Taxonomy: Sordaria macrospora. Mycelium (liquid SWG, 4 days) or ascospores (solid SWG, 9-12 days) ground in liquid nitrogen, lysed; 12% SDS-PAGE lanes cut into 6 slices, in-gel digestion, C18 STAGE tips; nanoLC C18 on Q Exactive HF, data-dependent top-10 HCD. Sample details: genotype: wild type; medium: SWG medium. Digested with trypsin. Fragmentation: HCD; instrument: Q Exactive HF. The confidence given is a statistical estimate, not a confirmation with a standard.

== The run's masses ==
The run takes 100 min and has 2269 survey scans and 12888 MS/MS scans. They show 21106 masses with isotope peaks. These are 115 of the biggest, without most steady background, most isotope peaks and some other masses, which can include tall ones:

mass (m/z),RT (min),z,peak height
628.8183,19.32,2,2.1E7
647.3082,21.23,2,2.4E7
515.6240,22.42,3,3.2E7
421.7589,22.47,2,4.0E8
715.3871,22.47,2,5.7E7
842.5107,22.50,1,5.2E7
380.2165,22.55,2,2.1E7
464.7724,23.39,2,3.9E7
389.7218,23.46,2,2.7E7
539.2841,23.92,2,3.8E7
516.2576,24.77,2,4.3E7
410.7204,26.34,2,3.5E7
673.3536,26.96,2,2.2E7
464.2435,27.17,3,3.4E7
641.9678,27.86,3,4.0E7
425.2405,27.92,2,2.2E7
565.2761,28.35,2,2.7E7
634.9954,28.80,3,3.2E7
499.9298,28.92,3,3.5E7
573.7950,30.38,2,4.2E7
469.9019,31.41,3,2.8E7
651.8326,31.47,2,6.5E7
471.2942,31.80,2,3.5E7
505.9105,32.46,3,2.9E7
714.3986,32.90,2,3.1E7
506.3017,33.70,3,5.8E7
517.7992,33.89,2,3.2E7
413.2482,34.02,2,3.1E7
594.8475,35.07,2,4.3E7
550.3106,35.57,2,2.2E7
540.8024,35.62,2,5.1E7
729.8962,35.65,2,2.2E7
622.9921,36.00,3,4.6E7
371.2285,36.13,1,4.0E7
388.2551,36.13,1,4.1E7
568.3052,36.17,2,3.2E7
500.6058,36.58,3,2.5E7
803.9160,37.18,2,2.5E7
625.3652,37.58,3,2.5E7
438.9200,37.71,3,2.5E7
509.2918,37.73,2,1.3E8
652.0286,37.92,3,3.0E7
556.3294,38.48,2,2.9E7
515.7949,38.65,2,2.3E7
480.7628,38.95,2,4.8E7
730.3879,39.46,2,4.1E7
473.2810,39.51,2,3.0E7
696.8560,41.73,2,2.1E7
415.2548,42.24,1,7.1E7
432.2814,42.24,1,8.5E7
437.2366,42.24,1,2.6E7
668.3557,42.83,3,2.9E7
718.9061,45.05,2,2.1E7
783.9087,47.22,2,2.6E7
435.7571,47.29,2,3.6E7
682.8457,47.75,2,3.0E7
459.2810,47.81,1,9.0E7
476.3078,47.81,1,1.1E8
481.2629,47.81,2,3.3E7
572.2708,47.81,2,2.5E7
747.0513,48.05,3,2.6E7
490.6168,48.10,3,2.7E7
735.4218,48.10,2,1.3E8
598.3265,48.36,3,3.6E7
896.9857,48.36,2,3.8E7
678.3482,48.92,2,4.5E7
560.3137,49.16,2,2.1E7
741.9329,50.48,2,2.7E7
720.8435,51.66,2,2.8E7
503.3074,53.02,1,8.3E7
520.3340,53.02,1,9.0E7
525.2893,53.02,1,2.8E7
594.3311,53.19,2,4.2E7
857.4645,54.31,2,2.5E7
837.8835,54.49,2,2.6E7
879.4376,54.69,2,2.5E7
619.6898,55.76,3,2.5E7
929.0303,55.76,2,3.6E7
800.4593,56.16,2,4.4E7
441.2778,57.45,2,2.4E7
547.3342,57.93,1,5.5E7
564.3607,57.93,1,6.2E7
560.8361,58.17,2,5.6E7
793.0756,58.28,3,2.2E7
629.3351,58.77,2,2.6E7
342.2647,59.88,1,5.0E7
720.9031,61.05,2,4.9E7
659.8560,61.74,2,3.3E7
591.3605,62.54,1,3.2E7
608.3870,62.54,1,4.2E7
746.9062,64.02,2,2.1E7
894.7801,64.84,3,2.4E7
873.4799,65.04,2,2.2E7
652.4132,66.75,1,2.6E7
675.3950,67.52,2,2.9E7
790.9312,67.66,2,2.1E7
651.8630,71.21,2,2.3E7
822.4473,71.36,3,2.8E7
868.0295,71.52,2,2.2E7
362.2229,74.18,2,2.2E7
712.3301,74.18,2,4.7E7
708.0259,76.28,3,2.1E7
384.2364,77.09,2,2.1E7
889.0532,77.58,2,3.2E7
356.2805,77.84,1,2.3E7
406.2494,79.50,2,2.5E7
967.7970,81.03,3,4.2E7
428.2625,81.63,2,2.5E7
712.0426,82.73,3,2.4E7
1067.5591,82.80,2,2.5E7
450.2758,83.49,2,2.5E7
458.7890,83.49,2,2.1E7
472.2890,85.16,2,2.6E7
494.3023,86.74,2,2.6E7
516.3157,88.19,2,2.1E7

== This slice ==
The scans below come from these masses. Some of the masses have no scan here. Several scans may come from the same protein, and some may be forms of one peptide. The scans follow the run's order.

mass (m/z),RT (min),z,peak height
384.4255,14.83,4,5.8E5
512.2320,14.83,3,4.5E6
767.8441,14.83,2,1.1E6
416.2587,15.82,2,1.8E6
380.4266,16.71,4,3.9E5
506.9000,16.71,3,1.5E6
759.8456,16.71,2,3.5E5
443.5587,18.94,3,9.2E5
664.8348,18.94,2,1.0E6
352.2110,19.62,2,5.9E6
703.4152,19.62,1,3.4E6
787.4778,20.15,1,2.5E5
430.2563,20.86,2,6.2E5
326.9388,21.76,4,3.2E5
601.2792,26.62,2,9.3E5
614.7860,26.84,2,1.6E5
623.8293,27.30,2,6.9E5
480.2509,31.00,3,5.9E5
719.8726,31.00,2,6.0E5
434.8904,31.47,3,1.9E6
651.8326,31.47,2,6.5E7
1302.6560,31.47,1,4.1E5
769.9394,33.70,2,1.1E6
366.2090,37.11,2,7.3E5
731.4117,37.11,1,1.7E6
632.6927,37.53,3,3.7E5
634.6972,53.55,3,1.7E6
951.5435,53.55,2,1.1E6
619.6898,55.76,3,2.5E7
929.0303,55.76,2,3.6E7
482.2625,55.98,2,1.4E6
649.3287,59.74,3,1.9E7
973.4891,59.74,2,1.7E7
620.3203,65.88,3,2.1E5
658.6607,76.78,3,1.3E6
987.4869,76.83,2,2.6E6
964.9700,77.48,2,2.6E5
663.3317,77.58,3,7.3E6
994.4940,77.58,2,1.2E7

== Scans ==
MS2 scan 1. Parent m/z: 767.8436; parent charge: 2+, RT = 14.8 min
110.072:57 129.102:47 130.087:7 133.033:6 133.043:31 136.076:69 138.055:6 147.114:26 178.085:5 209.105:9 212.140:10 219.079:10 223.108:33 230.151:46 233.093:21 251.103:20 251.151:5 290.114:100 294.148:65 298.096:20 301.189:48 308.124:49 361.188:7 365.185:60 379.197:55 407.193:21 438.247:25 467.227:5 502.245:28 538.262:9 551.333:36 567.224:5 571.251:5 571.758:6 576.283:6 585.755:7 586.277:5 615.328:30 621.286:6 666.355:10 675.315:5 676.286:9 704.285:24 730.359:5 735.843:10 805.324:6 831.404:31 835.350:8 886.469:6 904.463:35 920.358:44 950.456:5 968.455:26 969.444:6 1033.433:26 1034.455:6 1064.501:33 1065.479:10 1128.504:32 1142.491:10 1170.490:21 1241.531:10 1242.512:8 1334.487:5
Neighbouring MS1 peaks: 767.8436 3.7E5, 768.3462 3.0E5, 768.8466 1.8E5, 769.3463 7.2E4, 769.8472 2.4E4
Shortlist:
- YSGVC(cam)HTDLHAM(ox)K (confidence 0.99)
Protein: alcohol dehydrogenase (SMACR_02442, A0A8S8ZTK0)
Fragment assignments: y1 (147.11), y2 (294.15), y3 (365.19), y4 (502.25), y5 (615.33), y6 (730.36), y7 (831.40), y8 (968.46), y9 (1128.50), b2 (251.10), b3 (308.12), b4 (407.19), b5 (567.22), b6 (704.29), b7 (805.32), b8 (920.36), b9 (1033.43), b10 (1170.49), b10(2+) (585.76), b11 (1241.53), y1-H2O (129.10), y1-NH3 (130.09), y2-CH4SO (230.15), y3-CH4SO (301.19), y4-CH4SO (438.25), y5-CH4SO (551.33), y6-CH4SO (666.36), y8-CH4SO (904.46), y8-H2O (950.46), y9-CH4SO (1064.50), b2-H2O (233.09), b3-H2O (290.11), a2 (223.11), a4 (379.20), a6 (676.29), prec-CH4SO(2+) (735.84), int(HA) (209.11), int(AM(ox)) (219.08), int(LH) (251.15), int(C(cam)H) (298.10), int(HTDL) (467.23), immonium H (110.07), immonium C(cam) (133.04), immonium Y (136.08)

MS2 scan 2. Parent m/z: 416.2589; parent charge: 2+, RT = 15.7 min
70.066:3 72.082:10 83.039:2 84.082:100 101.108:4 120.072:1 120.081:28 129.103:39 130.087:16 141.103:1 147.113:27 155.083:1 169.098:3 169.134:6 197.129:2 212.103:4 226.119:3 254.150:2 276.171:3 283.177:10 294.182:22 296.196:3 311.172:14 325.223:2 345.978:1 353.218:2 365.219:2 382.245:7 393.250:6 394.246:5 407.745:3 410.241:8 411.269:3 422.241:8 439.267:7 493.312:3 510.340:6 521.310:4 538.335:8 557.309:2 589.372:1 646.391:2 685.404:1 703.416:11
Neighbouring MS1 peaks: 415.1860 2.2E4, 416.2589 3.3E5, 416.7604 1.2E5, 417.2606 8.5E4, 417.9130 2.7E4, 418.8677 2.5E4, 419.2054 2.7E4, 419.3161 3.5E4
Shortlist:
- KGGPVVFK (confidence 0.99)
Protein: alcohol dehydrogenase (SMACR_02442, A0A8S8ZTK0)
Fragment assignments: y1 (147.11), y2 (294.18), y3 (393.25), y5 (589.37), y6 (646.39), y7 (703.42), b5 (439.27), b6 (538.34), b7 (685.40), y1-H2O (129.10), y1-NH3 (130.09), y2-H2O (276.17), b2-NH3 (169.10), b3-NH3 (226.12), b5-NH3 (422.24), b6-NH3 (521.31), a1 (101.11), a5 (411.27), a6 (510.34), prec-NH3(2+) (407.75), int(GP) (155.08), int(PV-CO) (169.13), int(PV) (197.13), int(GGP) (212.10), int(GPV) (254.15), int(PVV) (296.20), int(GGPV) (311.17), int(GPVV) (353.22), immonium P (70.07), immonium V (72.08), immonium K-NH3 (84.08), immonium F (120.08)

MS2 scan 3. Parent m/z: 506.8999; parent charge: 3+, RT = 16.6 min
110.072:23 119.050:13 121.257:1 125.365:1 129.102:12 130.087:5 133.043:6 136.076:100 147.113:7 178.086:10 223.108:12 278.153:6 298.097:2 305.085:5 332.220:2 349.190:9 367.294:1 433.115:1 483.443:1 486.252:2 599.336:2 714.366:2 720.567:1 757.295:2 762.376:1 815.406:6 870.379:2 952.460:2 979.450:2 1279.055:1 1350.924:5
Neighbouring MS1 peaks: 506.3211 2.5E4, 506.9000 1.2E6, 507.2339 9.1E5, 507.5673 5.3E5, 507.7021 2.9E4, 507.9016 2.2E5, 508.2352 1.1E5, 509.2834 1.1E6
Compared with scan 1, the neutral mass is about 15.99 Da lighter. Recurring here: that scan's y1. Moved by the same mass: scan 1's y2 to 278.15, y3 to 349.19, y4 to 486.25, y5 to 599.34, y6 to 714.37.
Shortlist:
- YSGVC(cam)HTDLHAMK (confidence 0.99)
Protein: alcohol dehydrogenase (SMACR_02442, A0A8S8ZTK0)
Fragment assignments: y1 (147.11), y2 (278.15), y3 (349.19), y4 (486.25), y5 (599.34), y6 (714.37), y7 (815.41), y8 (952.46), y1-H2O (129.10), y1-NH3 (130.09), a2 (223.11), int(C(cam)H) (298.10), immonium H (110.07), immonium C(cam) (133.04), immonium Y (136.08)

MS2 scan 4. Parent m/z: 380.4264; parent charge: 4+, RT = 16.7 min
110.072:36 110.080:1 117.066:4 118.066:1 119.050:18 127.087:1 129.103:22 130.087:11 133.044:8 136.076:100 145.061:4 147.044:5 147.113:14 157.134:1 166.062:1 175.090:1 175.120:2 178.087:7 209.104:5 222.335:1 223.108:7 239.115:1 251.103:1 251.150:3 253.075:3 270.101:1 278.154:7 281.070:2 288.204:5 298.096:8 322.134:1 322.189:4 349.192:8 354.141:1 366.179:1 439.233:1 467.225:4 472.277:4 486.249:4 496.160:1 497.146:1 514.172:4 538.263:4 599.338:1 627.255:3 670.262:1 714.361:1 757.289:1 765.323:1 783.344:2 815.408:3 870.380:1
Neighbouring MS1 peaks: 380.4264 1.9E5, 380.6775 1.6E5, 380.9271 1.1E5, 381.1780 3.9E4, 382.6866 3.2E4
Same neutral mass as scan 3, in a different charge state and at about the same time. Recurring here: scan 3's y1, y2, y3, y4, y5, y6 and y7.
Shortlist:
- YSGVC(cam)HTDLHAMK (confidence 0.99)
Protein: alcohol dehydrogenase (SMACR_02442, A0A8S8ZTK0)
Fragment assignments: y1 (147.11), y2 (278.15), y3 (349.19), y4 (486.25), y5 (599.34), y6 (714.36), y7 (815.41), b2 (251.10), y1-H2O (129.10), y1-NH3 (130.09), a2 (223.11), int(SG-CO) (117.07), int(SG) (145.06), int(HA) (209.10), int(HT) (239.12), int(LH) (251.15), int(C(cam)H-CO) (270.10), int(C(cam)H) (298.10), int(LHA) (322.19), int(HTD) (354.14), int(DLH) (366.18), int(HTDL) (467.23), int(C(cam)HTD) (514.17), immonium H (110.07), immonium C(cam) (133.04), immonium Y (136.08)

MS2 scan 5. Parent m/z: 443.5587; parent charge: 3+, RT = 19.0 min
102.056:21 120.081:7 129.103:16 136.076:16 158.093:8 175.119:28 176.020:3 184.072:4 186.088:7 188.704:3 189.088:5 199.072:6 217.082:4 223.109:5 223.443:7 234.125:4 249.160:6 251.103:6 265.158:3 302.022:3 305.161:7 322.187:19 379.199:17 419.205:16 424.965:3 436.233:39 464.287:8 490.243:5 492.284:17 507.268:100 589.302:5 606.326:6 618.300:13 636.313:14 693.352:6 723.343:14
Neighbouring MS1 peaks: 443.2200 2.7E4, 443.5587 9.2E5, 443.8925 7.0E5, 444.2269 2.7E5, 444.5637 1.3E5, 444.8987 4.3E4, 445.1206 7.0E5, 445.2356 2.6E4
Shortlist:
- KSYINSEANFR (confidence 0.99)
Protein: Transaldolase (SMACR_05032, A0A8S9A325)
Fragment assignments: y1 (175.12), y2 (322.19), y3 (436.23), y4 (507.27), y5 (636.31), y6 (723.34), b3 (379.20), b4 (492.28), b5 (606.33), b6 (693.35), y1-NH3 (158.09), y2-NH3 (305.16), y3-NH3 (419.21), y4-NH3 (490.24), y5-H2O (618.30), b5-NH3 (589.30), a4 (464.29), int(AN) (186.09), int(SE-CO) (189.09), int(SE-H2O) (199.07), int(SE) (217.08), int(SY-CO) (223.11), int(SY) (251.10), immonium E (102.06), immonium F (120.08), immonium Y (136.08)

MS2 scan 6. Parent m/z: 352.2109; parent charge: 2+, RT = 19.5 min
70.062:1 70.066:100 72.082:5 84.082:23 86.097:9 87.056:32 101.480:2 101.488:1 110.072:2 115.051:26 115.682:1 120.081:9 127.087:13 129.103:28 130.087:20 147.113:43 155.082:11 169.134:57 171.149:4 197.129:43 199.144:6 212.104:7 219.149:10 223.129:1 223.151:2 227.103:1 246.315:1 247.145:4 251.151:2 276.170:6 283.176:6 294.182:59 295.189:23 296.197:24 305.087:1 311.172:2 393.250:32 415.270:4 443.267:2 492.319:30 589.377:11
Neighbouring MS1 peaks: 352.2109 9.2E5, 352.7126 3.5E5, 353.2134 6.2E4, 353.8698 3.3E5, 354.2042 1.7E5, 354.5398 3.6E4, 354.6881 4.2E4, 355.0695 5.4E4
Relative to scan 2, this peptide measures about 128.10 Da lighter. The peaks in common include that scan's y1, y2, y3 and y5. Moved by the same mass: scan 2's b5 to 311.17 (b4 here).
Shortlist:
- GGPVVFK (confidence 0.99)
Protein: alcohol dehydrogenase (SMACR_02442, A0A8S8ZTK0)
Fragment assignments: y1 (147.11), y2 (294.18), y3 (393.25), y4 (492.32), y5 (589.38), y5(2+) (295.19), b2 (115.05), b3 (212.10), b4 (311.17), y1-H2O (129.10), y1-NH3 (130.09), y2-H2O (276.17), a2 (87.06), a4 (283.18), int(GP-CO) (127.09), int(GP) (155.08), int(PV-CO) (169.13), int(VV-CO) (171.15), int(PV) (197.13), int(VV) (199.14), int(VF-CO) (219.15), int(VF) (247.15), int(PVV) (296.20), int(PVVF) (443.27), immonium P (70.07), immonium V (72.08), immonium K-NH3 (84.08), immonium F (120.08)

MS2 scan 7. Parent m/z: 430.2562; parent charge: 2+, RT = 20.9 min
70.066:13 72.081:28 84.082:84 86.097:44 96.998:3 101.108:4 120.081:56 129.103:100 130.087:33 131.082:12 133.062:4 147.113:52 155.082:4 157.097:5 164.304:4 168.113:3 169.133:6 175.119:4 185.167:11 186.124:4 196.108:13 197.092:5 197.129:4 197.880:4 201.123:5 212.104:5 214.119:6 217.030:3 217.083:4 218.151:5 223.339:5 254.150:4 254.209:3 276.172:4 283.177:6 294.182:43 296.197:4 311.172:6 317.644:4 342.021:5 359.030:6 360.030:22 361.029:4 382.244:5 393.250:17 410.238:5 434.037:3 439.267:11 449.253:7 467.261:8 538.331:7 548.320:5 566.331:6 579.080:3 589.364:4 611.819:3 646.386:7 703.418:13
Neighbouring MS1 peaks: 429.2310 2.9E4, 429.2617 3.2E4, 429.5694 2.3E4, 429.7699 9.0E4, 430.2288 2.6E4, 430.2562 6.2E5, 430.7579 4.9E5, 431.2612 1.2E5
Relative to scan 2, this peptide measures about 27.99 Da heavier. Shared peaks include that scan's y1, y2, y3 and y7. Shifted by that mass: scan 2's b5 to 467.26, b6 to 566.33.
Shortlist:
- (fo)-KGGPVVFK (confidence 0.90)
Protein: alcohol dehydrogenase (SMACR_02442, A0A8S8ZTK0)
Fragment assignments: y1 (147.11), y2 (294.18), y3 (393.25), y7 (703.42), b1 (157.10), b2 (214.12), b5 (467.26), b6 (566.33), y1-NH3 (130.09), y2-H2O (276.17), b2-H2O (196.11), b2-NH3 (197.09), b5-H2O (449.25), b6-H2O (548.32), a1 (129.10), a2 (186.12), a5 (439.27), int(GP) (155.08), int(PV-CO) (169.13), int(PV) (197.13), int(GGP) (212.10), int(GPV) (254.15), int(PVV) (296.20), int(GGPV) (311.17), immonium P (70.07), immonium V (72.08), immonium K-NH3 (84.08), immonium K (101.11), immonium F (120.08)

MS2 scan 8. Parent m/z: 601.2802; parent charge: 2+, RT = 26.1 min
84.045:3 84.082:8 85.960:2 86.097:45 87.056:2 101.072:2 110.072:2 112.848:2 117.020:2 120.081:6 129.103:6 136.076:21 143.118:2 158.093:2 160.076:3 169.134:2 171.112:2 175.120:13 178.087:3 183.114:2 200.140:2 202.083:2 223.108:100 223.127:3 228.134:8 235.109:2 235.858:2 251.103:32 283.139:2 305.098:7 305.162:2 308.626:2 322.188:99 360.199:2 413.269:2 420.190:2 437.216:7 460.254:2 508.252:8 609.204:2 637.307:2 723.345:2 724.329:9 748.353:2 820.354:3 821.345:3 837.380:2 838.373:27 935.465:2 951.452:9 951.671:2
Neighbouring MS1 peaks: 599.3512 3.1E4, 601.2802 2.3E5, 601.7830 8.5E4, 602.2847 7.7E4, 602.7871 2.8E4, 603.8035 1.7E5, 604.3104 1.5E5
Shortlist:
- SYINSEAN(deam)FR (confidence 0.99)
Protein: Transaldolase (SMACR_05032, A0A8S9A325)
Fragment assignments: y1 (175.12), y2 (322.19), y3 (437.22), y4 (508.25), y6 (724.33), y7 (838.37), y8 (951.45), b2 (251.10), y1-NH3 (158.09), y2-NH3 (305.16), y3-NH3 (420.19), y7-H2O (820.35), y7-NH3 (821.35), a2 (223.11), int(IN-CO) (200.14), int(NS) (202.08), int(IN) (228.13), immonium E-H2O (84.05), immonium L/I (86.10), immonium N (87.06), immonium F (120.08), immonium Y (136.08)

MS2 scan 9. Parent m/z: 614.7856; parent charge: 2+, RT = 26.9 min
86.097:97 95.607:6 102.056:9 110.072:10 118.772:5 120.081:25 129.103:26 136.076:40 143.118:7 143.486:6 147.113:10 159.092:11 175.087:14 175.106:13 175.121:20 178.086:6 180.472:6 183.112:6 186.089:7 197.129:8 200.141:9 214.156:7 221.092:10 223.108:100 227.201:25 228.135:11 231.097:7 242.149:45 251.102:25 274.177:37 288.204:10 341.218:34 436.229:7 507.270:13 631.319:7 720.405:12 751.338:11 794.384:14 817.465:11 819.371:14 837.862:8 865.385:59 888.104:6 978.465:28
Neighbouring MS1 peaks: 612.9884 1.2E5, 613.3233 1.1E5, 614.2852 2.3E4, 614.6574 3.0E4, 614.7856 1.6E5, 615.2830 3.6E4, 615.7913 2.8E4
Against scan 8, the neutral mass is about 27.01 Da heavier. Recurring here: scan 8's b2 and y1. Shifted by that mass: that scan's y6 to 751.34, y7 to 865.39, y8 to 978.47.
Shortlist:
- SYINS(fo)EANFR (confidence 0.90)
Protein: Transaldolase (SMACR_05032, A0A8S9A325)
Fragment assignments: y1 (175.12), y3 (436.23), y4 (507.27), y6 (751.34), y7 (865.39), y8 (978.47), b2 (251.10), a2 (223.11), int(AN) (186.09), int(IN-CO) (200.14), int(IN) (228.14), immonium L/I (86.10), immonium E (102.06), immonium F (120.08), immonium Y (136.08)

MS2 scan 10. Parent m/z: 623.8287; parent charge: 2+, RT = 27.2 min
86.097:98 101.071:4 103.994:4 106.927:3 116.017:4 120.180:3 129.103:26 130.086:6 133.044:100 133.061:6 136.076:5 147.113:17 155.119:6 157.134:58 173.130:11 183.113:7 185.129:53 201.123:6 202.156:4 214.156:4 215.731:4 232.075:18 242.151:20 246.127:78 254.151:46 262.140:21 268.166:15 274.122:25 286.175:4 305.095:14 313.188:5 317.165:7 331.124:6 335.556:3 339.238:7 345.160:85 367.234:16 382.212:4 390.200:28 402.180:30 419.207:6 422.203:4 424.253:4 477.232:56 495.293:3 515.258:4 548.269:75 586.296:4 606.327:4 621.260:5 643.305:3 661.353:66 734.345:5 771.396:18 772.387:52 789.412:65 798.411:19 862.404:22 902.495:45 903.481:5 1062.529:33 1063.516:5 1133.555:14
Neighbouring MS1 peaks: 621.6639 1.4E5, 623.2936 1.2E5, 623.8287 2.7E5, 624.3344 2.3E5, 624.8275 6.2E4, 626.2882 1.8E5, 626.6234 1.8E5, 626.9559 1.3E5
Shortlist:
- LAC(cam)IQLASGADK (confidence 0.99)
Protein: CN hydrolase domain-containing protein (SMACR_06607, A0A8S8ZK34)
Fragment assignments: y1 (147.11), y2 (262.14), y4 (390.20), y5 (477.23), y6 (548.27), y7 (661.35), y8 (789.41), y9 (902.50), y10 (1062.53), y11 (1133.56), b2 (185.13), b3 (345.16), y1-H2O (129.10), y1-NH3 (130.09), y8-H2O (771.40), y8-NH3 (772.39), a2 (157.13), a3 (317.17), int(IQ-CO) (214.16), int(AC(cam)) (232.08), int(IQ) (242.15), int(C(cam)I-CO) (246.13), int(C(cam)I) (274.12), int(QLA) (313.19), int(SGAD) (331.12), int(C(cam)IQ) (402.18), immonium L/I (86.10), immonium Q (101.07), immonium C(cam) (133.04)

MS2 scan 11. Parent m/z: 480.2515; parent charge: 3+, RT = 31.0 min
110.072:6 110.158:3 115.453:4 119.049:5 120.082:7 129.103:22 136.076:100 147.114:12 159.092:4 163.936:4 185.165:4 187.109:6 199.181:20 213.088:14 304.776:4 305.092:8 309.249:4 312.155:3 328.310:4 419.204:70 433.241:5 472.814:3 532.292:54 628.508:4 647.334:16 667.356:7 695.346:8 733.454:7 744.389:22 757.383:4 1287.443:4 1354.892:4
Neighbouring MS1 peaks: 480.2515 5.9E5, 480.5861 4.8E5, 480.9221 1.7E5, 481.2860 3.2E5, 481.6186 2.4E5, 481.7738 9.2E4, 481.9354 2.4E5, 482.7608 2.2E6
Shortlist:
- RFDIYPDVSQAK (confidence 0.99)
Protein: CN hydrolase domain-containing protein (SMACR_06607, A0A8S8ZK34)
Fragment assignments: y1 (147.11), y4 (433.24), y6 (647.33), y7 (744.39), b3 (419.20), b4 (532.29), b5 (695.35), y1-H2O (129.10), a5 (667.36), int(VS) (187.11), int(PD) (213.09), int(PDV) (312.16), immonium F (120.08), immonium Y (136.08)

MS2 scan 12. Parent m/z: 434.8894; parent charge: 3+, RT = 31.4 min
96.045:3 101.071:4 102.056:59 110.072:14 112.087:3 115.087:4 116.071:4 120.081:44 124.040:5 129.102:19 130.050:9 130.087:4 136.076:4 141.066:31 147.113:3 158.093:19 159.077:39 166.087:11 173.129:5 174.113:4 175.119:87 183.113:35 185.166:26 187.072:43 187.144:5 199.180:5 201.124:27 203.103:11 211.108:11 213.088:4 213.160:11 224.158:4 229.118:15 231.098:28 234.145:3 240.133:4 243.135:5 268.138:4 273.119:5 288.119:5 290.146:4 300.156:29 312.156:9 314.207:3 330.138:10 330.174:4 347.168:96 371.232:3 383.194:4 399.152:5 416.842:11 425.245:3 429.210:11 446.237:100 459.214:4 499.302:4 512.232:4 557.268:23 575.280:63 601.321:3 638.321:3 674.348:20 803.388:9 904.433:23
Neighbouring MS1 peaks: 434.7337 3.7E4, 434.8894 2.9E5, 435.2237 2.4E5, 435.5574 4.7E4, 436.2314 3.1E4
Shortlist:
- GELVTEVEVGDR (confidence 0.99)
Protein: alcohol dehydrogenase (SMACR_02442, A0A8S8ZTK0)
Fragment assignments: y1 (175.12), y2 (290.15), y3 (347.17), y4 (446.24), y5 (575.28), y6 (674.35), y7 (803.39), y8 (904.43), b2 (187.07), b3 (300.16), y1-NH3 (158.09), y2-NH3 (273.12), y3-NH3 (330.14), y5-H2O (557.27), a2 (159.08), prec-NH3(3+) (429.21), int(VT-CO) (173.13), int(VT-H2O) (183.11), int(LV-CO) (185.17), int(VT) (201.12), int(TE-CO) (203.10), int(EV-H2O) (211.11), int(TE-H2O) (213.09), int(LV) (213.16), int(EV) (229.12), int(TE) (231.10), int(EL) (243.14), int(LVT) (314.21), immonium E (102.06), immonium R-NH3 (112.09)

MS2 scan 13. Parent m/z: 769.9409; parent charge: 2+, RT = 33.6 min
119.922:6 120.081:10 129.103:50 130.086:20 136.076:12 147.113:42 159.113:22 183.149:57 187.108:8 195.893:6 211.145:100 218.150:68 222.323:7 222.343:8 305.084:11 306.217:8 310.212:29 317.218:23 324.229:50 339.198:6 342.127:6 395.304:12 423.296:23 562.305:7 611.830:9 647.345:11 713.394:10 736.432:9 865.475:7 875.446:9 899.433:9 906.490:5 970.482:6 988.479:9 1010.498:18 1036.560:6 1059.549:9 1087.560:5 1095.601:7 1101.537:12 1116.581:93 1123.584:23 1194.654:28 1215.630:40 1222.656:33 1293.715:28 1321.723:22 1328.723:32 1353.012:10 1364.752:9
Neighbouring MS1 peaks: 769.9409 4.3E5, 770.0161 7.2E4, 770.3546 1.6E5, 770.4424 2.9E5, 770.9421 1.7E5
Shortlist:
- LPLVGGHEGAGIVVAK and a sodium ion in place of a proton (+21.982 Da), position not fixed by the fragments (confidence 0.90)
Protein: alcohol dehydrogenase (SMACR_02442, A0A8S8ZTK0)
Fragment assignments: y1 (147.11), y2 (218.15), y3 (317.22), y9 (865.48), y11 (1059.55), y12 (1116.58), y13 (1215.63), y14 (1328.72), y15(2+) (713.39), b2 (211.15), b3 (324.23), b4 (423.30), b11 (1010.50), b12 (1123.58), b12(2+) (562.31), b13 (1222.66), b13(2+) (611.83), b14 (1321.72), y1-H2O (129.10), y1-NH3 (130.09), b3-H2O (306.22), a2 (183.15), a4 (395.30), a13 (1194.65), int(PLV) (310.21)

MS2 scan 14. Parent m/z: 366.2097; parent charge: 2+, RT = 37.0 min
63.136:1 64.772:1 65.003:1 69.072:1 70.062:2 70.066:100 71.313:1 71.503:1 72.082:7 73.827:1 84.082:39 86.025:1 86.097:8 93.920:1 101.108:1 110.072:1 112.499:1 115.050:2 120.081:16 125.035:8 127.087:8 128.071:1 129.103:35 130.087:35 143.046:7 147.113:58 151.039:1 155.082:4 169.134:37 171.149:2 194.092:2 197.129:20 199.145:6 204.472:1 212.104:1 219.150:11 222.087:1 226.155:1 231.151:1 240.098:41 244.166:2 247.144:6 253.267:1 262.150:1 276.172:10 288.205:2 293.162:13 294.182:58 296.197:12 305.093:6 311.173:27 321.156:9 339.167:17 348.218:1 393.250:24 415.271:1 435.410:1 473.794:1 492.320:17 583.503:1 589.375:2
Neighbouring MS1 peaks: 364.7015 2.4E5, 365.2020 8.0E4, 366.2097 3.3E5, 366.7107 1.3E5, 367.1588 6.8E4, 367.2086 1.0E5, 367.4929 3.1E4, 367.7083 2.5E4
Compared with scan 6, the neutral mass is about 28.00 Da heavier. Recurring here: scan 6's y1, y2, y3, y4 and y5. Moved by the same mass: that scan's b2 to 143.05, b3 to 240.10, b4 to 339.17.
Shortlist:
- (fo)-GGPVVFK (confidence 0.90)
Protein: alcohol dehydrogenase (SMACR_02442, A0A8S8ZTK0)
Fragment assignments: y1 (147.11), y2 (294.18), y3 (393.25), y4 (492.32), y5 (589.38), b1 (86.03), b2 (143.05), b3 (240.10), b4 (339.17), y1-H2O (129.10), y1-NH3 (130.09), y2-H2O (276.17), b2-H2O (125.04), b3-H2O (222.09), b4-H2O (321.16), a2 (115.05), a3 (212.10), a4 (311.17), int(GP-CO) (127.09), int(GP) (155.08), int(PV-CO) (169.13), int(VV-CO) (171.15), int(PV) (197.13), int(VV) (199.15), int(VF-CO) (219.15), int(VF) (247.14), int(PVV) (296.20), immonium P (70.07), immonium V (72.08), immonium K-NH3 (84.08), immonium K (101.11), immonium F (120.08)

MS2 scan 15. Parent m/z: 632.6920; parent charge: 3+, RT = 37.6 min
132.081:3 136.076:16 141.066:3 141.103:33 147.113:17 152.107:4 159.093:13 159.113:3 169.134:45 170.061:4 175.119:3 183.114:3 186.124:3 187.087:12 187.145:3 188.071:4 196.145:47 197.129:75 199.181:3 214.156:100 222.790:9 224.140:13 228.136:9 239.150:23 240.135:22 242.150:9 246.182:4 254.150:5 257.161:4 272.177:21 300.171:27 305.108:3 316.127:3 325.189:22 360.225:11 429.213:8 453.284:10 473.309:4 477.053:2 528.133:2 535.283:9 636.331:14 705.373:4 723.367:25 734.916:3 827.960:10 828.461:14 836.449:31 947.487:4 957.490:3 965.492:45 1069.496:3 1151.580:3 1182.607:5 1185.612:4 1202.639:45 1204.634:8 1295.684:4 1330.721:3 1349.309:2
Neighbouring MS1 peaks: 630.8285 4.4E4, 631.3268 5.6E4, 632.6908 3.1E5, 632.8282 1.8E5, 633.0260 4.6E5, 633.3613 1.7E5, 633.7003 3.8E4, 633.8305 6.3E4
Shortlist:
- QIPVQKPGPDEVLINVK + a sodium ion in place of a proton (+21.982 Da) (site open) (confidence 0.40)
Protein: alcohol dehydrogenase (SMACR_02442, A0A8S8ZTK0), if the peptide is right
Fragment assignments: y1 (147.11), y2 (246.18), y3 (360.23), y4 (473.31), y11 (1202.64), y15(2+) (827.96), b2 (242.15), y11-NH3 (1185.61), b2-H2O (224.14), a2 (214.16), int(PVQ) (325.19), int(PVQK) (453.28), y15(2+) isotope (828.46)

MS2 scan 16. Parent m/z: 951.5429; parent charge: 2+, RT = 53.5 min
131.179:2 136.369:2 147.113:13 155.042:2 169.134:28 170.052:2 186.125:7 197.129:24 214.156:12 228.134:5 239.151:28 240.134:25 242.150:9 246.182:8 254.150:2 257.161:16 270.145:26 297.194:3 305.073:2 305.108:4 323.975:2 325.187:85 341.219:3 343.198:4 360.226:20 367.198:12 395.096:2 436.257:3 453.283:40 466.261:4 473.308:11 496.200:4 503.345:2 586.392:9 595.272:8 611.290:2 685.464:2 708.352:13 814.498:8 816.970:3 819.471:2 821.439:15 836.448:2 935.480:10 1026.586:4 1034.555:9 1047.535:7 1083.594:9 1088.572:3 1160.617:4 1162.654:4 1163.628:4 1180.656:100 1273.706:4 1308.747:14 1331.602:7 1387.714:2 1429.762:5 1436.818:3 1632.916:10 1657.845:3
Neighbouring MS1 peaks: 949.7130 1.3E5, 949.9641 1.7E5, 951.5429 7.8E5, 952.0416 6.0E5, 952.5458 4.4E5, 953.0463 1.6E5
Shortlist:
- (fo)-QIPVQKPGPDEVLINVK (confidence 0.90)
Protein: alcohol dehydrogenase (SMACR_02442, A0A8S8ZTK0)
Fragment assignments: y1 (147.11), y2 (246.18), y3 (360.23), y4 (473.31), y5 (586.39), y6 (685.46), y7 (814.50), y9 (1026.59), y10 (1083.59), y11 (1180.66), y12 (1308.75), y13 (1436.82), y15 (1632.92), y15(2+) (816.97), b2 (270.15), b3 (367.20), b4 (466.26), b7 (819.47), b10 (1088.57), b13 (1429.76), y3-NH3 (343.20), y11-H2O (1162.65), y11-NH3 (1163.63), a2 (242.15), int(PV-CO) (169.13), int(PV) (197.13), int(VQ) (228.13), int(QK) (257.16), int(PVQ) (325.19), int(LIN) (341.22), int(PVQK) (453.28), int(PGPDE) (496.20), int(PGPDEV) (595.27)

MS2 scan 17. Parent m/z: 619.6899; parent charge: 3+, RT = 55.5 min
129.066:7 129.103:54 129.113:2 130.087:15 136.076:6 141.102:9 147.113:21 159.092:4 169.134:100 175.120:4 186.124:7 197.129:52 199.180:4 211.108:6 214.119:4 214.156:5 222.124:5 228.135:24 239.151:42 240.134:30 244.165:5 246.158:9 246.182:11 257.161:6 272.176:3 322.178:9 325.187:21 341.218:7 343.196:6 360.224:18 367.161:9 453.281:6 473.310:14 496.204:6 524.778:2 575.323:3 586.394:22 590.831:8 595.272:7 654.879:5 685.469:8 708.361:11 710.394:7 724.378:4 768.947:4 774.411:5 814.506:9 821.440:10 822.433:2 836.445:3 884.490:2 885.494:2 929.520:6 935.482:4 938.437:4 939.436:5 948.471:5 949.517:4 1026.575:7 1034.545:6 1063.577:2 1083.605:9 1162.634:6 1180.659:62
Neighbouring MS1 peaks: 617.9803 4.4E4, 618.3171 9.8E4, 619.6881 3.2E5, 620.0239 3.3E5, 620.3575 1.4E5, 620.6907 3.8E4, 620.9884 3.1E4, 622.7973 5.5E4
Against scan 16, the neutral mass is about 45.02 Da lighter. Shared peaks include scan 16's y3, y4, y5, y6, y7, y9, y10 and y11. Moved by the same mass: that scan's b3 to 322.18.
Shortlist:
- (pyro)-QIPVQKPGPDEVLINVK (confidence 0.99)
Protein: alcohol dehydrogenase (SMACR_02442, A0A8S8ZTK0)
Fragment assignments: y1 (147.11), y2 (246.18), y3 (360.22), y4 (473.31), y5 (586.39), y6 (685.47), y7 (814.51), y8 (929.52), y9 (1026.58), y10 (1083.61), y11 (1180.66), y11(2+) (590.83), y12(2+) (654.88), b3 (322.18), y1-H2O (129.10), y1-NH3 (130.09), y3-NH3 (343.20), y11-H2O (1162.63), y13-NH3(2+) (710.39), a2 (197.13), int(PVQ) (325.19), int(LIN) (341.22), int(PGPD) (367.16), int(PVQK) (453.28), int(PGPDE) (496.20), int(PGPDEV) (595.27)

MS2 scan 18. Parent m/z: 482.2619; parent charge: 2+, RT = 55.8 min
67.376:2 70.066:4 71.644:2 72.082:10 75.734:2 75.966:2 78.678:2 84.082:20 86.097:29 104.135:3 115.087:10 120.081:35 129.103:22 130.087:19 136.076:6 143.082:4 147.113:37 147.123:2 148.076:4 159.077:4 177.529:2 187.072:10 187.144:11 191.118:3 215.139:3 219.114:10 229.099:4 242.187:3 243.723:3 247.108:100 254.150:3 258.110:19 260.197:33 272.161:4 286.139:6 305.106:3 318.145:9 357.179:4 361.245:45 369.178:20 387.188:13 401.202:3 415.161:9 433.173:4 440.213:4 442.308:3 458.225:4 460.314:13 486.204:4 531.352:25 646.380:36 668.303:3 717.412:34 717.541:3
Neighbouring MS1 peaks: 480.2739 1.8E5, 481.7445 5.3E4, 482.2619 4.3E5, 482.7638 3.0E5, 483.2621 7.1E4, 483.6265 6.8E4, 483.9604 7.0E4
Shortlist:
- (fo)-FAADAVTLK (confidence 0.80)
Protein: Transaldolase (SMACR_05032, A0A8S9A325), if the peptide is right
Fragment assignments: y1 (147.11), y2 (260.20), y3 (361.25), y4 (460.31), y5 (531.35), y6 (646.38), y7 (717.41), b2 (247.11), b3 (318.15), b4 (433.17), y1-H2O (129.10), y1-NH3 (130.09), y2-H2O (242.19), y4-H2O (442.31), b2-H2O (229.10), b4-H2O (415.16), b5-H2O (486.20), a1 (148.08), a2 (219.11), int(AA-CO) (115.09), int(AA) (143.08), int(AD-CO) (159.08), int(AD) (187.07), int(TL-CO) (187.14), int(TL) (215.14), int(AVT-H2O) (254.15), int(AAD) (258.11), int(AVT) (272.16), int(DAV) (286.14), int(ADAV) (357.18), int(DAVT) (387.19), immonium V (72.08), immonium K-NH3 (84.08), immonium L/I (86.10), immonium F (120.08)

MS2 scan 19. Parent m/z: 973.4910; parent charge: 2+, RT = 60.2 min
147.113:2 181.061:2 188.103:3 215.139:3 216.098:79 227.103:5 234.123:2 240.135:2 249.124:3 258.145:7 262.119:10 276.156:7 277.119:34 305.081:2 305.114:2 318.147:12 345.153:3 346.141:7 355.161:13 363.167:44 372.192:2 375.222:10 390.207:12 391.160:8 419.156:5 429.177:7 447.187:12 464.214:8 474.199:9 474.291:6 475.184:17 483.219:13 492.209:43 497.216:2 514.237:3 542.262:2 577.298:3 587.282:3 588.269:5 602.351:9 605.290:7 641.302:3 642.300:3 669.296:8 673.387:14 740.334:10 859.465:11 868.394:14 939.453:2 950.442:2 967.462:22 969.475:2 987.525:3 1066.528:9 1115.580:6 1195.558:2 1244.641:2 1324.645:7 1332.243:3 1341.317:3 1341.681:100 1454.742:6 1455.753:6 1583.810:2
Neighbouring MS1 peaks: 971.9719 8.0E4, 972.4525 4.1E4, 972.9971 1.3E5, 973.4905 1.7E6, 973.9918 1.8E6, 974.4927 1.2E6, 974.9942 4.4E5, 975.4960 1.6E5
Shortlist:
- TNFEIPEQQWAQVVEK (confidence 0.99)
Protein: alcohol dehydrogenase (SMACR_02442, A0A8S8ZTK0)
Fragment assignments: y1 (147.11), y2 (276.16), y3 (375.22), y4 (474.29), y5 (602.35), y6 (673.39), y7 (859.47), y8 (987.53), y9 (1115.58), y10 (1244.64), y11 (1341.68), y12 (1454.74), y13 (1583.81), b2 (216.10), b3 (363.17), b4 (492.21), b5 (605.29), y2-H2O (258.15), y11-NH3 (1324.65), b3-H2O (345.15), b3-NH3 (346.14), b4-H2O (474.20), b4-NH3 (475.18), b5-H2O (587.28), b5-NH3 (588.27), a2 (188.10), a4 (464.21), a5 (577.30), int(PE) (227.10), int(NF-CO) (234.12), int(FE-CO) (249.12), int(NF) (262.12), int(FE) (277.12), int(PEQ) (355.16), int(NFE) (391.16), int(PEQQ) (483.22), int(QQWA) (514.24), int(PEQQW) (669.30), int(PEQQWA) (740.33), y12 isotope (1455.75)

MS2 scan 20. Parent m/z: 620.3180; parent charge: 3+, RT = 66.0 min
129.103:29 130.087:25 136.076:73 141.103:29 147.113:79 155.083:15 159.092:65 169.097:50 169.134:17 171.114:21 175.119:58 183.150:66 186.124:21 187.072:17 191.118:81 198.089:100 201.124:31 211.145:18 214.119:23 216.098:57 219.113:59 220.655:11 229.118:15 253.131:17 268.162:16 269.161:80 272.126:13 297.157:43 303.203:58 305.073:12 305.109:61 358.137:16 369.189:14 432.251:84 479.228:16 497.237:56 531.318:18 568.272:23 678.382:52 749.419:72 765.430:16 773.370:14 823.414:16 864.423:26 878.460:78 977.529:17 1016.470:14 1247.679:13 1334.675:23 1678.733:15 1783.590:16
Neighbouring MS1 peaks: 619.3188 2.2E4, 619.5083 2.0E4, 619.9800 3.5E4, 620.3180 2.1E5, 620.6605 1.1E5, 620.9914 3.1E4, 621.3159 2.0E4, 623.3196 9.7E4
Shortlist:
- GGTVPLGGGDAVEAFVEGVK (confidence 0.90)
Protein: Pru domain-containing protein (SMACR_05728, A0A8S8ZEJ6)
Fragment assignments: y1 (147.11), y3 (303.20), y4 (432.25), y5 (531.32), y6 (678.38), y7 (749.42), y8 (878.46), y9 (977.53), y14 (1334.68), b3 (216.10), y1-H2O (129.10), y1-NH3 (130.09), b3-H2O (198.09), b4-H2O (297.16), b11-H2O (864.42), int(PLGGGD) (497.24)

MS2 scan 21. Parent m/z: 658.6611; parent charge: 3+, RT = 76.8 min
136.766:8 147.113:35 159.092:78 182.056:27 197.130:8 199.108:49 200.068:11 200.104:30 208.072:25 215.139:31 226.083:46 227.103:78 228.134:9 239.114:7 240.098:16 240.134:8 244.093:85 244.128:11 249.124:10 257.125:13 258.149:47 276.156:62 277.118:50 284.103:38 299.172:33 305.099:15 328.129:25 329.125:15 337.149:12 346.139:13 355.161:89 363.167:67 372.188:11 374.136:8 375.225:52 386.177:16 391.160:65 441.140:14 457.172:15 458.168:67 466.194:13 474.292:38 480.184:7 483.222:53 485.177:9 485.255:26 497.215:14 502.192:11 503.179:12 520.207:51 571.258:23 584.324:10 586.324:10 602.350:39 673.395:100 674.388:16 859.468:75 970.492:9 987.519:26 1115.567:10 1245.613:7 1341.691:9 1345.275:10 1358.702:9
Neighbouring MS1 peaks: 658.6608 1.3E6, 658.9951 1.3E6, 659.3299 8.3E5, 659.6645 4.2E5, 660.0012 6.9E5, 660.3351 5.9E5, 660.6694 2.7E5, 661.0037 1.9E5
Compared with scan 19, this peptide measures about 27.99 Da heavier. Shared peaks include that scan's y2, y3, y4, y5, y6, y7, y8 and y11. Shifted by that mass: that scan's b2 to 244.09, b3 to 391.16, b4 to 520.21.
Shortlist:
- (fo)-TNFEIPEQQWAQVVEK (confidence 0.90)
Protein: alcohol dehydrogenase (SMACR_02442, A0A8S8ZTK0)
Fragment assignments: y1 (147.11), y2 (276.16), y3 (375.23), y4 (474.29), y5 (602.35), y6 (673.40), y7 (859.47), y8 (987.52), y11 (1341.69), b2 (244.09), b3 (391.16), b4 (520.21), y2-H2O (258.15), y8-NH3 (970.49), y8-H2O(2+) (485.26), b2-H2O (226.08), b3-NH3 (374.14), b4-H2O (502.19), b4-NH3 (503.18), a3 (363.17), int(PE-CO) (199.11), int(AQ) (200.10), int(PE) (227.10), int(QV) (228.13), int(FE-CO) (249.12), int(QQ) (257.13), int(FE) (277.12), int(AQV) (299.17), int(PEQ-H2O) (337.15), int(PEQ) (355.16), int(PEQQ) (483.22), immonium W (159.09)

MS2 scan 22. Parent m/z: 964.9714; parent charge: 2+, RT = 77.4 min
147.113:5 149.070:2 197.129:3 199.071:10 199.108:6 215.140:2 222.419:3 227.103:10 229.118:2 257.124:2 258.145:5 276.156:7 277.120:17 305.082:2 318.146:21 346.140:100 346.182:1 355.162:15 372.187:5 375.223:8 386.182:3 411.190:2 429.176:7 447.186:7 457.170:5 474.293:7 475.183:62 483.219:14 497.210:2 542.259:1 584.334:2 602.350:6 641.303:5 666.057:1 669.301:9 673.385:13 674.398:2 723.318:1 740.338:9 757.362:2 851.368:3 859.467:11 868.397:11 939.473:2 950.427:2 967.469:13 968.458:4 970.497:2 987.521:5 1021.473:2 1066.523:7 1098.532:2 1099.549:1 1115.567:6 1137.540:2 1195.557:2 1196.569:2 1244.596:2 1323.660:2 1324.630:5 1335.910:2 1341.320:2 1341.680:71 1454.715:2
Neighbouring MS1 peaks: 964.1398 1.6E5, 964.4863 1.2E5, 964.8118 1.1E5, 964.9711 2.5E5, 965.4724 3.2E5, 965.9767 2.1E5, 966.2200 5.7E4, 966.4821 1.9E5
Compared with scan 19, this peptide measures about 17.04 Da lighter. The peaks in common include scan 19's y2, y3, y4, y5, y6, y7, y8 and y11.
Shortlist:
- TN(-nh3)FEIPEQQWAQVVEK (confidence 0.75)
Protein: alcohol dehydrogenase (SMACR_02442, A0A8S8ZTK0), if the peptide is right
Fragment assignments: y1 (147.11), y2 (276.16), y3 (375.22), y4 (474.29), y5 (602.35), y6 (673.39), y7 (859.47), y8 (987.52), y11 (1341.68), b2 (199.07), b3 (346.14), b4 (475.18), y2-H2O (258.15), y5-H2O (584.33), y8-NH3 (970.50), y11-H2O (1323.66), b4-H2O (457.17), a3 (318.15), a4 (447.19), int(PE-CO) (199.11), int(PE) (227.10), int(VE) (229.12), int(QQ) (257.12), int(FE) (277.12), int(PEQ) (355.16), int(QWA) (386.18), int(PEQQ) (483.22), int(PEQQW) (669.30), int(PEQQWA) (740.34)

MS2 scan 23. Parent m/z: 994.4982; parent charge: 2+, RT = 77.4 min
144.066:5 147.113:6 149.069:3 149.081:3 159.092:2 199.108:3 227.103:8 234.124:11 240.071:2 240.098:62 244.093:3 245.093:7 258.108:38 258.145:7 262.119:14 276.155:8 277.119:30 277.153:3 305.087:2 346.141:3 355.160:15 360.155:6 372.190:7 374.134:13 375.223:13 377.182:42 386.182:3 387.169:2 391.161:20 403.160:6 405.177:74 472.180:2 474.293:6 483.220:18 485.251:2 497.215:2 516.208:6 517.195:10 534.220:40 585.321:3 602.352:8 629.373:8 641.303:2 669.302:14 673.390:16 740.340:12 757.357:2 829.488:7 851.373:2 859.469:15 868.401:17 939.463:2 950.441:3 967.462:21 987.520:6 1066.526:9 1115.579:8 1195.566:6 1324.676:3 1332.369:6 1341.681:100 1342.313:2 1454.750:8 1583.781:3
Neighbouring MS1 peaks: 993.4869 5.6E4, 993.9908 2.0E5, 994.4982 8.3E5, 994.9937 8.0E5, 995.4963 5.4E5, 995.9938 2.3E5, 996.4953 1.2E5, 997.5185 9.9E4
Against scan 19, the neutral mass is about 42.01 Da heavier. Shared peaks include scan 19's y3, y4, y5, y6, y7, y8, y9 and y11. Shifted by that mass: that scan's b2 to 258.11, b3 to 405.18, b4 to 534.22.
Shortlist:
- (ac)-TNFEIPEQQWAQVVEK (confidence 0.99)
Protein: alcohol dehydrogenase (SMACR_02442, A0A8S8ZTK0)
Fragment assignments: y1 (147.11), y2 (276.16), y3 (375.22), y4 (474.29), y5 (602.35), y6 (673.39), y7 (859.47), y8 (987.52), y9 (1115.58), y11 (1341.68), b1 (144.07), b2 (258.11), b3 (405.18), b4 (534.22), y2-H2O (258.15), y5-NH3 (585.32), b2-H2O (240.10), b3-H2O (387.17), b4-H2O (516.21), b4-NH3 (517.20), a3 (377.18), int(PE-CO) (199.11), int(PE) (227.10), int(NF-CO) (234.12), int(NF) (262.12), int(FE) (277.12), int(PEQ) (355.16), int(QWA) (386.18), int(NFE) (391.16), int(PEQQ) (483.22), int(WAQV) (485.25), int(PEQQW) (669.30), int(PEQQWA) (740.34), immonium W (159.09)

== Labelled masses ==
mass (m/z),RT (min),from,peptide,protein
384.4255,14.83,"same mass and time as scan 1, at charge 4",YSGVC(cam)HTDLHAM(ox)K,alcohol dehydrogenase (A0A8S8ZTK0)
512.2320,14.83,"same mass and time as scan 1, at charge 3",YSGVC(cam)HTDLHAM(ox)K,alcohol dehydrogenase (A0A8S8ZTK0)
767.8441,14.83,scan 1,YSGVC(cam)HTDLHAM(ox)K,alcohol dehydrogenase (A0A8S8ZTK0)
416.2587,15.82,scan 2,KGGPVVFK,alcohol dehydrogenase (A0A8S8ZTK0)
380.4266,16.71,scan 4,YSGVC(cam)HTDLHAMK,alcohol dehydrogenase (A0A8S8ZTK0)
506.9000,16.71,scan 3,YSGVC(cam)HTDLHAMK,alcohol dehydrogenase (A0A8S8ZTK0)
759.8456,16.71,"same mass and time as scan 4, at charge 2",YSGVC(cam)HTDLHAMK,alcohol dehydrogenase (A0A8S8ZTK0)
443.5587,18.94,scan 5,KSYINSEANFR,Transaldolase (A0A8S9A325)
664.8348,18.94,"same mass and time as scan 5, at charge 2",KSYINSEANFR,Transaldolase (A0A8S9A325)
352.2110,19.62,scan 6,GGPVVFK,alcohol dehydrogenase (A0A8S8ZTK0)
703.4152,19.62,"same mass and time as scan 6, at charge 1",GGPVVFK,alcohol dehydrogenase (A0A8S8ZTK0)
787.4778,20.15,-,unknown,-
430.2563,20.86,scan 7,(fo)-KGGPVVFK,alcohol dehydrogenase (A0A8S8ZTK0)
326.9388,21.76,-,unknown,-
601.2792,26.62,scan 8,SYINSEAN(deam)FR,Transaldolase (A0A8S9A325)
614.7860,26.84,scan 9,SYINS(fo)EANFR,Transaldolase (A0A8S9A325)
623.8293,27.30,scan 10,LAC(cam)IQLASGADK,CN hydrolase domain-containing protein (A0A8S8ZK34)
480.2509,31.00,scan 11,RFDIYPDVSQAK,CN hydrolase domain-containing protein (A0A8S8ZK34)
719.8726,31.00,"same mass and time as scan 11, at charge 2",RFDIYPDVSQAK,CN hydrolase domain-containing protein (A0A8S8ZK34)
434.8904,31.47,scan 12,GELVTEVEVGDR,alcohol dehydrogenase (A0A8S8ZTK0)
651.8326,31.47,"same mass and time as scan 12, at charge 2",GELVTEVEVGDR,alcohol dehydrogenase (A0A8S8ZTK0)
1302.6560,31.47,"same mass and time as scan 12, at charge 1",GELVTEVEVGDR,alcohol dehydrogenase (A0A8S8ZTK0)
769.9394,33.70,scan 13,"LPLVGGHEGAGIVVAK and a sodium ion in place of a proton (+21.982 Da), position not fixed by the fragments",alcohol dehydrogenase (A0A8S8ZTK0)
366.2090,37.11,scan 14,(fo)-GGPVVFK,alcohol dehydrogenase (A0A8S8ZTK0)
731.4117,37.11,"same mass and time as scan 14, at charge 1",(fo)-GGPVVFK,alcohol dehydrogenase (A0A8S8ZTK0)
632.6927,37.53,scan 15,QIPVQKPGPDEVLINVK with a sodium ion in place of a proton (+21.982 Da) (unlocalised) (only a guess),"alcohol dehydrogenase (A0A8S8ZTK0), if the peptide is right"
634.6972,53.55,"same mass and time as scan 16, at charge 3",(fo)-QIPVQKPGPDEVLINVK,alcohol dehydrogenase (A0A8S8ZTK0)
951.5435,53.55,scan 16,(fo)-QIPVQKPGPDEVLINVK,alcohol dehydrogenase (A0A8S8ZTK0)
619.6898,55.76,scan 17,(pyro)-QIPVQKPGPDEVLINVK,alcohol dehydrogenase (A0A8S8ZTK0)
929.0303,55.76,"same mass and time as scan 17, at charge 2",(pyro)-QIPVQKPGPDEVLINVK,alcohol dehydrogenase (A0A8S8ZTK0)
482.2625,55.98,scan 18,(fo)-FAADAVTLK (uncertain),"Transaldolase (A0A8S9A325), if the peptide is right"
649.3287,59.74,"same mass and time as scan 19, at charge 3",TNFEIPEQQWAQVVEK,alcohol dehydrogenase (A0A8S8ZTK0)
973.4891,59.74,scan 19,TNFEIPEQQWAQVVEK,alcohol dehydrogenase (A0A8S8ZTK0)
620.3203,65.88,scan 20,GGTVPLGGGDAVEAFVEGVK,Pru domain-containing protein (A0A8S8ZEJ6)
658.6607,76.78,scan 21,(fo)-TNFEIPEQQWAQVVEK,alcohol dehydrogenase (A0A8S8ZTK0)
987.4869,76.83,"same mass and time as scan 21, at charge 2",(fo)-TNFEIPEQQWAQVVEK,alcohol dehydrogenase (A0A8S8ZTK0)
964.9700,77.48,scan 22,TN(-nh3)FEIPEQQWAQVVEK (uncertain),"alcohol dehydrogenase (A0A8S8ZTK0), if the peptide is right"
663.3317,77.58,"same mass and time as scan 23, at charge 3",(ac)-TNFEIPEQQWAQVVEK,alcohol dehydrogenase (A0A8S8ZTK0)
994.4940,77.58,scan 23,(ac)-TNFEIPEQQWAQVVEK,alcohol dehydrogenase (A0A8S8ZTK0)

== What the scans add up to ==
- Scans 1, 2, 3, 4, 6, 7, 12, 13, 14, 16, 17, 19, 21 and 23: 7 peptides of alcohol dehydrogenase (SMACR_02442, A0A8S8ZTK0). These scans cover residues 2-55 and 64-91 of its 353 residues. Scans 15 and 22 may belong here too.
- Scans 5, 8 and 9: 2 peptides of Transaldolase (SMACR_05032, A0A8S9A325). These scans cover residues 277-287 of its 324 residues. Scan 18 may belong here too.
- Scans 10 and 11: 2 peptides of CN hydrolase domain-containing protein (SMACR_06607, A0A8S8ZK34). These scans cover residues 67-78 and 342-353 of its 407 residues.